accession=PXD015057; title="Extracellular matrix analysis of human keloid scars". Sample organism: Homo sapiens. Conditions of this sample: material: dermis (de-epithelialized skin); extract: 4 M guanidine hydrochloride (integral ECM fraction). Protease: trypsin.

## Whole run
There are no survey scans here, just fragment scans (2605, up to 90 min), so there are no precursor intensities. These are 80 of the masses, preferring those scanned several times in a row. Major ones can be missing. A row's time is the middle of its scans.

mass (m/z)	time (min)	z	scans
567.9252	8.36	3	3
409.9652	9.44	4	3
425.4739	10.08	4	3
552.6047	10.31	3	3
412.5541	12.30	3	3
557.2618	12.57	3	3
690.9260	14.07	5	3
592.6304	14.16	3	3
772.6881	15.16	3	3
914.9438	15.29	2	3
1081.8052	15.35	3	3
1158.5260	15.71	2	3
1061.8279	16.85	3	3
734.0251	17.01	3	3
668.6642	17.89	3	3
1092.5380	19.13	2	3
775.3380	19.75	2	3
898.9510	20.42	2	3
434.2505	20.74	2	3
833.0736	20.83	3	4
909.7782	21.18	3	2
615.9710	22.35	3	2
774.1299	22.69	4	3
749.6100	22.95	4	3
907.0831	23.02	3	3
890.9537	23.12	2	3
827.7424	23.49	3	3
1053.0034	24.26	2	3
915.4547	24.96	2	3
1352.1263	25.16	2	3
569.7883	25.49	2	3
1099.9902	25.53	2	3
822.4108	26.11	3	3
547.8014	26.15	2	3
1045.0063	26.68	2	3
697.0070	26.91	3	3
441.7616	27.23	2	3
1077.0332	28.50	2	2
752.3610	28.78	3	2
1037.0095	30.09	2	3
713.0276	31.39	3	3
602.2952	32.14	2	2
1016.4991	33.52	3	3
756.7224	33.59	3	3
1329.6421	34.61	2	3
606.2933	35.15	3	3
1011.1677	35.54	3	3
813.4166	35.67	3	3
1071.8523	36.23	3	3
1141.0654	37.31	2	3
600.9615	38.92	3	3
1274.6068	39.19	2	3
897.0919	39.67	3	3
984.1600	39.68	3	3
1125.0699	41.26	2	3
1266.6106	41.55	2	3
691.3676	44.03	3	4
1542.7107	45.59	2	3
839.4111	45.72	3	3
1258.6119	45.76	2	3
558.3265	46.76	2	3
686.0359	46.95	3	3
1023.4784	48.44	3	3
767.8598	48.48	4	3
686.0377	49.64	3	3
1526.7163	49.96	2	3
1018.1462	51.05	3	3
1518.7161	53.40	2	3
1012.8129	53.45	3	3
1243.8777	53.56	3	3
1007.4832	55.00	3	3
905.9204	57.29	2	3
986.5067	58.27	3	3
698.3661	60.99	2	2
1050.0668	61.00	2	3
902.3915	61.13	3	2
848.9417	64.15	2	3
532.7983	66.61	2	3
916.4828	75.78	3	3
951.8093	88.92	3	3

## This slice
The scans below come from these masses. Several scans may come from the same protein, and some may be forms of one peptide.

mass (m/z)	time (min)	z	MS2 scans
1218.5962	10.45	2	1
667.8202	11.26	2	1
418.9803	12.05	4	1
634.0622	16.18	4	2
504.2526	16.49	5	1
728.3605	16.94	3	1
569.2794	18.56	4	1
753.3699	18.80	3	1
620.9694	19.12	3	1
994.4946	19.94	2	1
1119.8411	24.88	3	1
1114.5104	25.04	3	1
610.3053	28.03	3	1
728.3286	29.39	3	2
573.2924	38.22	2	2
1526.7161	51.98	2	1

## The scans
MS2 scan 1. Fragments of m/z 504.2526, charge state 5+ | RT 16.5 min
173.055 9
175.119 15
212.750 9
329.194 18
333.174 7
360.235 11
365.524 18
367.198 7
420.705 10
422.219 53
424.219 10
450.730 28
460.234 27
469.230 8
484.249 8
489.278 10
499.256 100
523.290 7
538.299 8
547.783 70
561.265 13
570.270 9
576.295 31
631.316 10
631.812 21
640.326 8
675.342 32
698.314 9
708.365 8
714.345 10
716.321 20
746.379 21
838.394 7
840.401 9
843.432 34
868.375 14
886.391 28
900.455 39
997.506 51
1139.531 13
Interpretation: GDTGAKGEP(ox)GPVGVQGPPGPAGEEGKR
Confidence: moderate
Source protein: Collagen alpha-1(I) chain (COL1A1, P02452), if the peptide is right
Peaks accounted for: 173.055: b2; 175.119: y1; 333.174: y10+++; 360.235: y3; 365.524: y11+++; 367.198: int P(ox)GPV; 422.219: y8++; 424.219: int P(ox)GPVG; 450.730: y9++; 489.278: y4; 499.256: y10++; 523.290: int P(ox)GPVGV; 538.299: int PVGVQG; 547.783: y11++; 561.265: b13-H2O++; 570.270: b13++; 576.295: y12++; 631.316: y13-H2O++; 631.812: y13-NH3++; 640.326: y13++; 675.342: y6; 698.314: b8-H2O; 716.321: b8; 746.379: y7; 843.432: y8; 868.375: b10-H2O; 886.391: b10; 900.455: y9; 997.506: y10; 1139.531: b13

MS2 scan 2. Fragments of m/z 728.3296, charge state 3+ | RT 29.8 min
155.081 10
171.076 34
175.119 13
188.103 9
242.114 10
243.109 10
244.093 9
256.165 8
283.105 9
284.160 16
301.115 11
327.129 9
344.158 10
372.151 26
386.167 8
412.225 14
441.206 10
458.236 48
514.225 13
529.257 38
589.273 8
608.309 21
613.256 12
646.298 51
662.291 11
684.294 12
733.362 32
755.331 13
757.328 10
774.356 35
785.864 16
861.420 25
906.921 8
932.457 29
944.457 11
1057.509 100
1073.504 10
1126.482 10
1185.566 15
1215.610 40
Interpretation: GDAGAP(ox)GAP(ox)GSQGAP(ox)GLQGMPGER
Confidence: moderate
Source protein: Collagen alpha-1(I) chain (COL1A1, P02452), if the peptide is right
Peaks accounted for: 155.081: int PG; 171.076: int P(ox)G; 175.119: y1; 242.114: int GAP(ox); 244.093: b3; 283.105: b4-H2O; 284.160: int P(ox)GL; 301.115: b4; 344.158: y3-NH3; 372.151: b5; 386.167: int P(ox)GSQ; 441.206: y4-NH3; 458.236: y4; 514.225: int P(ox)GSQGA; 529.257: y10++; 589.273: y5; 613.256: b8; 646.298: y6; 757.328: y7-NH3; 774.356: y7; 785.864: y16++; 944.457: y9; 1057.509: y10; 1126.482: b14; 1185.566: y12

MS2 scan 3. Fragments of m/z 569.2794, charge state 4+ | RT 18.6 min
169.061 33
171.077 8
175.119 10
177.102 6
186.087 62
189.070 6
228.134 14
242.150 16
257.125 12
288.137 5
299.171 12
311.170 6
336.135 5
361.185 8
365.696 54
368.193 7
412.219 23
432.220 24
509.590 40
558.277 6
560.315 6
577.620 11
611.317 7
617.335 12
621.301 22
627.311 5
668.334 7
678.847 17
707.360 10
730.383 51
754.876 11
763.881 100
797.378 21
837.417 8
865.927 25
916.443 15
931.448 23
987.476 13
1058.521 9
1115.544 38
Interpretation: GQAGVMGFP(ox)GP(ox)KGAAGEP(ox)GKAGER
Confidence: moderate
Source protein: Collagen alpha-1(I) chain (COL1A1, P02452), if the peptide is right
Peaks accounted for: 169.061: b2-NH3; 171.077: int P(ox)G; 175.119: y1; 186.087: b2; 189.070: int MG; 228.134: int AGV; 242.150: int P(ox)K; 257.125: b3; 288.137: int GVM; 299.171: int GP(ox)K; 336.135: int MGF; 361.185: y3; 365.696: y7++; 412.219: int P(ox)GP(ox)K; 432.220: y4; 509.590: y16+++; 558.277: y12++; 560.315: y5; 577.620: y18+++; 617.335: y6; 621.301: y19+++; 678.847: y14++; 707.360: y15++; 730.383: y7; 754.876: y16-H2O++; 763.881: y16++; 837.417: y17++; 865.927: y18++; 916.443: y9; 931.448: y19++; 987.476: y10; 1058.521: y11; 1115.544: y12

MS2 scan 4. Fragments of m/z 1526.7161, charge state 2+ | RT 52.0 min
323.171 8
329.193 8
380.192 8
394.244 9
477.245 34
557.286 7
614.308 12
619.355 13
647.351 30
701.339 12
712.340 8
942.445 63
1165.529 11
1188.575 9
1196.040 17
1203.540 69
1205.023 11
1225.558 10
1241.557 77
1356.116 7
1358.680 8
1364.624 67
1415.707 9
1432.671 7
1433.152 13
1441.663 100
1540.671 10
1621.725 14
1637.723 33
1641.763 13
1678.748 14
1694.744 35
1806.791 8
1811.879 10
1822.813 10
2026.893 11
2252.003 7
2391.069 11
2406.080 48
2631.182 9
Interpretation: GLPGPPGAPGPQGFQGPP(ox)GEP(ox)GEP(ox)GASGPMGPR
Confidence: moderate
Source protein: Collagen alpha-1(I) chain (COL1A1, P02452), if the peptide is right
Peaks accounted for: 323.171: int PPGA; 329.193: y3; 380.192: int PGPQ; 477.245: int PGPPGA; 557.286: y5; 614.308: y6; 619.355: a8; 647.351: b8; 701.339: y7; 942.445: y10; 1203.540: y25++; 1241.557: y13; 1356.116: y29-NH3++; 1358.680: b15; 1364.624: y29++; 1415.707: b16; 1433.152: y31-NH3++; 1441.663: y31++; 1540.671: y16; 1637.723: y17; 1694.744: y18; 1811.879: b20; 1822.813: y19; 2026.893: y21; 2252.003: y23; 2406.080: y25; 2631.182: y28

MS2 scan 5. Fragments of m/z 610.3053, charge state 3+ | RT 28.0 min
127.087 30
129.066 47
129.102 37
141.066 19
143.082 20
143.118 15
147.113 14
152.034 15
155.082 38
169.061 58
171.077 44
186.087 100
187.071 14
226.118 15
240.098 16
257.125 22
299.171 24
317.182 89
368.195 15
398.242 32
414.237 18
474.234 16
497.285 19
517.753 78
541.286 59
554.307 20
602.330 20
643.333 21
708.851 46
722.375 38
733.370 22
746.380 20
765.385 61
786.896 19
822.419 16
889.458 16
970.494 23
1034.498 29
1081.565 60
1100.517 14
Interpretation: GQAGVMGFPGPKGAAGEP(ox)GK
Confidence: weak
Source protein: Collagen alpha-1(I) chain (COL1A1, P02452), if the peptide is right
Peaks accounted for: 127.087: int PG-CO; 129.066: int AG; 129.102: y1-H2O; 143.082: int AA; 147.113: y1; 155.082: int PG; 169.061: b2-NH3; 171.077: int P(ox)G; 186.087: b2; 187.071: int GE; 240.098: b3-NH3; 257.125: b3; 299.171: y3-H2O; 317.182: y3; 541.286: y12++; 643.333: y14++; 708.851: y15++; 786.896: y17++; 822.419: y18++; 1081.565: y12

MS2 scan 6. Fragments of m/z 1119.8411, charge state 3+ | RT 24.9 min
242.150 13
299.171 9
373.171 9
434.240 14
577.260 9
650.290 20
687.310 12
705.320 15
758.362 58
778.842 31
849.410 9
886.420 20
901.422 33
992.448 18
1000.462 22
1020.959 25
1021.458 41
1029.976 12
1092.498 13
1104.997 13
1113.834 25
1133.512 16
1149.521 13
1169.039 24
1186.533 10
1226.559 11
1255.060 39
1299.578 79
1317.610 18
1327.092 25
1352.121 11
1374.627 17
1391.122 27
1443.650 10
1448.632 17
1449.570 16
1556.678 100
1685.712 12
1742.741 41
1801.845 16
Interpretation: unidentified

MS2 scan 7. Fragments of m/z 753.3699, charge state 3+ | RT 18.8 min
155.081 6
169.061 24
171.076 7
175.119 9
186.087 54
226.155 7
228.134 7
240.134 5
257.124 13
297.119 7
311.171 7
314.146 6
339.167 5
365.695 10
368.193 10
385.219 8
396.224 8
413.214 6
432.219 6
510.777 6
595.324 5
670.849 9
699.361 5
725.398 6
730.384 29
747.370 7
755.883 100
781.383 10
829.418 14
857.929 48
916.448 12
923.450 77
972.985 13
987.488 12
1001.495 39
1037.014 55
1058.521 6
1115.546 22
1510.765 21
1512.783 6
Interpretation: GQAGVMGFP(ox)GPKGAAGEP(ox)GKAGER
Confidence: moderate
Source protein: Collagen alpha-1(I) chain (COL1A1, P02452), if the peptide is right
Peaks accounted for: 155.081: int GP; 169.061: b2-NH3; 171.076: int P(ox)G; 175.119: y1; 186.087: b2; 226.155: int PK; 228.134: int AGV; 257.124: b3; 297.119: b4-NH3; 314.146: b4; 365.695: y7++; 385.219: a5; 396.224: int P(ox)GPK; 413.214: b5; 432.219: y4; 670.849: y14++; 699.361: y15++; 730.384: y7; 747.370: precursor-H2O+++; 755.883: y16++; 829.418: y17++; 857.929: y18++; 916.448: y9; 923.450: y19++; 972.985: y20++; 987.488: y10; 1001.495: y21++; 1037.014: y22++; 1058.521: y11; 1115.546: y12; 1510.765: y16

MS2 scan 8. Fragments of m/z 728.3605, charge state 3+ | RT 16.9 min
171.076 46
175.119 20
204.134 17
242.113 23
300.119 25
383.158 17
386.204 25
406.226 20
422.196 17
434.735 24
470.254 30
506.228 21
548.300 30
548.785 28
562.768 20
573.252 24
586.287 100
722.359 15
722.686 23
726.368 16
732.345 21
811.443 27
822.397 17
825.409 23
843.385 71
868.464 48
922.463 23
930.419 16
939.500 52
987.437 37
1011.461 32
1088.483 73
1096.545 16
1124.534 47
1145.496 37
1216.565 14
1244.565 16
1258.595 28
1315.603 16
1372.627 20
Interpretation: GGP(ox)GSRGFP(ox)GADGVAGPKGPAGER
Confidence: very weak
Source protein: Collagen alpha-1(I) chain (COL1A1, P02452), if the peptide is right
Peaks accounted for: 171.076: int GP(ox); 175.119: y1; 242.113: int P(ox)GA; 406.226: y8++; 434.735: y9++; 470.254: y10++; 548.300: y12++; 573.252: b13++; 722.359: precursor-H2O+++; 722.686: precursor-NH3+++; 726.368: y16++; 732.345: b8; 811.443: y8; 868.464: y9; 939.500: y10; 1088.483: b12; 1145.496: b13; 1216.565: a14; 1244.565: b14; 1315.603: b15; 1372.627: b16

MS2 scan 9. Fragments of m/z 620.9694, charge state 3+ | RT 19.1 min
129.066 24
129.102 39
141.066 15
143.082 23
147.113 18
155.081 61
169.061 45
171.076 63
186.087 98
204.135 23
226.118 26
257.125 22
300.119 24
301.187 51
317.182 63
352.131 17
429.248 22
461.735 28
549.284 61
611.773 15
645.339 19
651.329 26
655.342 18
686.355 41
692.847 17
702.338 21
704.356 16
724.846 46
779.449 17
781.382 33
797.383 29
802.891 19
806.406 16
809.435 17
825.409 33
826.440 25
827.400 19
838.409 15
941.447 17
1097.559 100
Interpretation: GQAGVM(ox)GFP(ox)GPKGAAGEP(ox)GK
Confidence: very weak
Source protein: Collagen alpha-1(I) chain (COL1A1, P02452), if the peptide is right
Peaks accounted for: 129.066: int AG; 129.102: y1-H2O; 143.082: int AA; 147.113: y1; 155.081: int GP; 169.061: b2-NH3; 171.076: int P(ox)G; 186.087: b2; 204.135: y2; 257.125: b3; 300.119: int GEP(ox); 317.182: y3; 352.131: int M(ox)GF; 549.284: y12++; 651.329: y14++; 692.847: y15-CH4SO++; 702.338: y8; 724.846: y15++; 802.891: y17++; 806.406: y18-CH4SO++; 838.409: y18++; 1097.559: y12

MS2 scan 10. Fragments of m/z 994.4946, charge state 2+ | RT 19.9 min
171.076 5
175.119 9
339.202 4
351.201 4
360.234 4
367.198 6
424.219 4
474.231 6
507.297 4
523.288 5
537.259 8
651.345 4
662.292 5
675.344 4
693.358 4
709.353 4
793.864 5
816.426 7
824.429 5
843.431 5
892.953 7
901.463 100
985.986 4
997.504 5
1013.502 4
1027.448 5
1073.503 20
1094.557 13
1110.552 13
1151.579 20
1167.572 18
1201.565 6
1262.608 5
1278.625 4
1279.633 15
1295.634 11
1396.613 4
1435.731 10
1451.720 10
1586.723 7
Interpretation: GEP(ox)GPVGVQGPPGPAGEEGKR
Confidence: weak
Could also be: GEPGPVGVQGPP(ox)GPAGEEGKR (very weak)
The doubt is over which residue is modified.
Source protein: Collagen alpha-1(I) chain (COL1A1, P02452), if the peptide is right
Fragments explained for the leading candidate: 171.076: int P(ox)G; 175.119: y1; 360.234: y3; 367.198: int P(ox)GPV; 424.219: int P(ox)GPVG; 523.288: int P(ox)GPVGV; 675.344: y6; 709.353: b8; 816.426: y17++; 843.431: y8; 892.953: y19-NH3++; 901.463: y19++; 985.986: precursor-NH3++; 997.504: y10; 1094.557: y11; 1151.579: y12; 1262.608: y13-NH3; 1279.633: y13; 1295.634: b15-H2O; 1435.731: y15

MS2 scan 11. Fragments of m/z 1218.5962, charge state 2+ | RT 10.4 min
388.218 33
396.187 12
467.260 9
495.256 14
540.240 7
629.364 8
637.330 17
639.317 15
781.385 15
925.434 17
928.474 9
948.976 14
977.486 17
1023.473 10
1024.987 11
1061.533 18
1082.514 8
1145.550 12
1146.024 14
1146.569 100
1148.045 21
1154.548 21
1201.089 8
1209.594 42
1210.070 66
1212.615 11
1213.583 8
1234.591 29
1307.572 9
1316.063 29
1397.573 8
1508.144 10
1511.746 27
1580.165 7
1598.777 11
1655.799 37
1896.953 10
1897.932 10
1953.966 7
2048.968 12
Interpretation: GSP(ox)GPAGP(ox)KGSP(ox)GEAGRP(ox)GEAGLP(ox)GAK
Confidence: weak
Source protein: Collagen alpha-1(I) chain (COL1A1, P02452), if the peptide is right
Peaks accounted for: 388.218: y4; 396.187: int P(ox)GPAG; 467.260: int PAGP(ox)K; 540.240: b7; 629.364: y7; 781.385: b9; 925.434: b11; 928.474: y10; 948.976: y20++; 977.486: y21++; 1024.987: b23++; 1061.533: y23++; 1145.550: b26++; 1146.569: y25++; 1209.594: precursor-H2O++; 1210.070: precursor-NH3++; 1511.746: y16; 1598.777: y17; 1655.799: y18; 1896.953: y20; 1953.966: y21; 2048.968: b23

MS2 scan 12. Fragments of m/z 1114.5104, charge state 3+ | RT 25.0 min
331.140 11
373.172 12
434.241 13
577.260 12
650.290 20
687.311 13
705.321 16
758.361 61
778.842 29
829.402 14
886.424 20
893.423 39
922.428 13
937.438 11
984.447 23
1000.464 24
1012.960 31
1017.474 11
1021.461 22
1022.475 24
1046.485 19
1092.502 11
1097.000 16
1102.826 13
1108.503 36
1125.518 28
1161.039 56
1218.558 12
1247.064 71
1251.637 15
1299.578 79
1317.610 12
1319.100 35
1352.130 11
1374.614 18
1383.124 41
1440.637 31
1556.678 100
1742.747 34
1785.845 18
Interpretation: no reliable match

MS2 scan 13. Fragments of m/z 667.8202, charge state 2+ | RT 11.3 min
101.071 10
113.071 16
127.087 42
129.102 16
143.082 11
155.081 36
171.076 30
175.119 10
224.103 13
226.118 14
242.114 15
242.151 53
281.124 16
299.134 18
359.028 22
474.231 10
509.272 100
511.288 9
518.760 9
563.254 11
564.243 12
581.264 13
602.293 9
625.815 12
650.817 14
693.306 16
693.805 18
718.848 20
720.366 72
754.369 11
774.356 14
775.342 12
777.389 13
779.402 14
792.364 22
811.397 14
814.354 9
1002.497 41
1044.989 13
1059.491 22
Interpretation: GPSGPQGP(ox)GGPP(ox)GP(ox)K
Confidence: very weak
Could also be: GPSGPQGPGGP(ox)P(ox)GP(ox)K (very weak); GPSGPQGP(ox)GGP(ox)P(ox)GPK (very weak)
The doubt is over which residue is modified.
Source protein: Collagen alpha-1(I) chain (COL1A1, P02452), if the peptide is right
Fragments explained for the leading candidate: 101.071: imm Q; 127.087: a2; 129.102: y1-H2O; 155.081: b2; 224.103: b3-H2O; 242.114: b3; 242.151: y2-H2O; 281.124: b4-H2O; 299.134: b4; 518.760: y11++; 563.254: b7-H2O; 564.243: b7-NH3; 581.264: b7; 754.369: y8; 811.397: y9

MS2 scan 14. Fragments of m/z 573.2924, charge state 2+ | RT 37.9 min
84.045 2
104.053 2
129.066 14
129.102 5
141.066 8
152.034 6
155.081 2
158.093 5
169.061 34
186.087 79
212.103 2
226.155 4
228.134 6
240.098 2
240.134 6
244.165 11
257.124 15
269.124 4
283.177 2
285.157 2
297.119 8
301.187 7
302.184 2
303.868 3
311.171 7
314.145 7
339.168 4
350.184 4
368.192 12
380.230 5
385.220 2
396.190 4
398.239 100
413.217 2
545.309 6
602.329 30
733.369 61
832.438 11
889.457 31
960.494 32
Interpretation: GQAGVMGFPGPK
Confidence: very strong
Source protein: Collagen alpha-1(I) chain (COL1A1, P02452)
Peaks accounted for: 84.045: imm Q-NH3; 104.053: imm M; 129.066: int AG; 129.102: y1-H2O; 155.081: int PG; 158.093: a2; 169.061: b2-NH3; 186.087: b2; 226.155: y2-H2O; 228.134: int AGV; 240.098: b3-NH3; 244.165: y2; 257.124: b3; 283.177: y3-H2O; 297.119: b4-NH3; 301.187: y3; 314.145: b4; 380.230: y4-H2O; 385.220: a5; 396.190: b5-NH3; 398.239: y4; 413.217: b5; 545.309: y5; 602.329: y6; 733.369: y7; 832.438: y8; 889.457: y9; 960.494: y10

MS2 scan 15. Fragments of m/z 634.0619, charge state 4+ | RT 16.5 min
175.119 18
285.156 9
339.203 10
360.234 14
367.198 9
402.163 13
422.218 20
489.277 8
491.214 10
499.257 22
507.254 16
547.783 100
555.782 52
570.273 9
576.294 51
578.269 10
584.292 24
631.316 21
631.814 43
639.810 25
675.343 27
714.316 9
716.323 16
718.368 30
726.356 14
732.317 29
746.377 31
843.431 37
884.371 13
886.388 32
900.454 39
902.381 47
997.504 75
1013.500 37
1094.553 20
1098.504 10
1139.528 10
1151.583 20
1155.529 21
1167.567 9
Interpretation: GDTGAKGEP(ox)GP(ox)VGVQGPPGPAGEEGKR
Confidence: weak
Source protein: Collagen alpha-1(I) chain (COL1A1, P02452), if the peptide is right
Peaks accounted for: 175.119: y1; 285.156: int GVQ; 360.234: y3; 402.163: b5; 422.218: y8++; 489.277: y4; 491.214: b11-H2O++; 499.257: y10++; 547.783: y11++; 576.294: y12++; 578.269: b13++; 631.316: y13-H2O++; 631.814: y13-NH3++; 675.343: y6; 716.323: b8; 718.368: y15++; 746.377: y7; 843.431: y8; 886.388: b10; 900.454: y9; 997.504: y10; 1094.553: y11; 1098.504: b12; 1151.583: y12; 1155.529: b13

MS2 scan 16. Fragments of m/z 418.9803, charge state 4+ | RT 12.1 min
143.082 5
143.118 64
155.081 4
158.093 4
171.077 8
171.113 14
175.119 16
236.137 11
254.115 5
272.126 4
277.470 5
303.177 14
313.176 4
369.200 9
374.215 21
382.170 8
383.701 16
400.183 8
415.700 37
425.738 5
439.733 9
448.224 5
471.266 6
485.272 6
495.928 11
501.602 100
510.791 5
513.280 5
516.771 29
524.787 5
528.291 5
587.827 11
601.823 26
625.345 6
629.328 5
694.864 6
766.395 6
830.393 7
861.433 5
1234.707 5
Interpretation: GLPGERGRPGAPGPAGAR
Confidence: strong
Source protein: Collagen alpha-1(I) chain (COL1A1, P02452)
Peaks accounted for: 143.118: a2; 155.081: int PG; 158.093: y1-NH3; 171.113: b2; 175.119: y1; 236.137: y5++; 303.177: y3; 313.176: y7++; 374.215: y4; 471.266: y5; 501.602: y16+++; 524.787: b11++; 528.291: y6; 601.823: b13++; 625.345: y7; 694.864: y15-NH3++

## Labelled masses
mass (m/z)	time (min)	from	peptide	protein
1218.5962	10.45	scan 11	GSP(ox)GPAGP(ox)KGSP(ox)GEAGRP(ox)GEAGLP(ox)GAK (only a guess)	COL1A1, if the peptide is right
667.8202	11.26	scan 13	GPSGPQGP(ox)GGPP(ox)GP(ox)K (only a guess)	COL1A1, if the peptide is right
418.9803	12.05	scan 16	GLPGERGRPGAPGPAGAR	COL1A1
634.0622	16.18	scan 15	GDTGAKGEP(ox)GP(ox)VGVQGPPGPAGEEGKR (uncertain)	COL1A1, if the peptide is right
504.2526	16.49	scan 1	GDTGAKGEP(ox)GPVGVQGPPGPAGEEGKR (uncertain)	COL1A1, if the peptide is right
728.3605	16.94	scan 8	GGP(ox)GSRGFP(ox)GADGVAGPKGPAGER (only a guess)	COL1A1, if the peptide is right
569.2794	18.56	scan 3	GQAGVMGFP(ox)GP(ox)KGAAGEP(ox)GKAGER (uncertain)	COL1A1, if the peptide is right
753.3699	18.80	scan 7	GQAGVMGFP(ox)GPKGAAGEP(ox)GKAGER (uncertain)	COL1A1, if the peptide is right
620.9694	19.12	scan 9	GQAGVM(ox)GFP(ox)GPKGAAGEP(ox)GK (only a guess)	COL1A1, if the peptide is right
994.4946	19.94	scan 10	GEP(ox)GPVGVQGPPGPAGEEGKR (only a guess)	COL1A1, if the peptide is right
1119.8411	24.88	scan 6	unassigned	-
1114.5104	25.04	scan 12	unassigned	-
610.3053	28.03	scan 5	GQAGVMGFPGPKGAAGEP(ox)GK (only a guess)	COL1A1, if the peptide is right
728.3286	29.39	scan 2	GDAGAP(ox)GAP(ox)GSQGAP(ox)GLQGMPGER (uncertain)	COL1A1, if the peptide is right
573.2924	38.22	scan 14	GQAGVMGFPGPK	COL1A1
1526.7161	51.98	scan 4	GLPGPPGAPGPQGFQGPP(ox)GEP(ox)GEP(ox)GASGPMGPR (uncertain)	COL1A1, if the peptide is right

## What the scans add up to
- Scans 14 and 16: 2 peptides of Collagen alpha-1(I) chain (COL1A1, P02452). These scans cover residues 305-322 and 575-586 of its 1464 residues. Scans 1, 2, 3, 4, 5, 7, 8, 9, 10, 11, 13 and 15 may belong here too.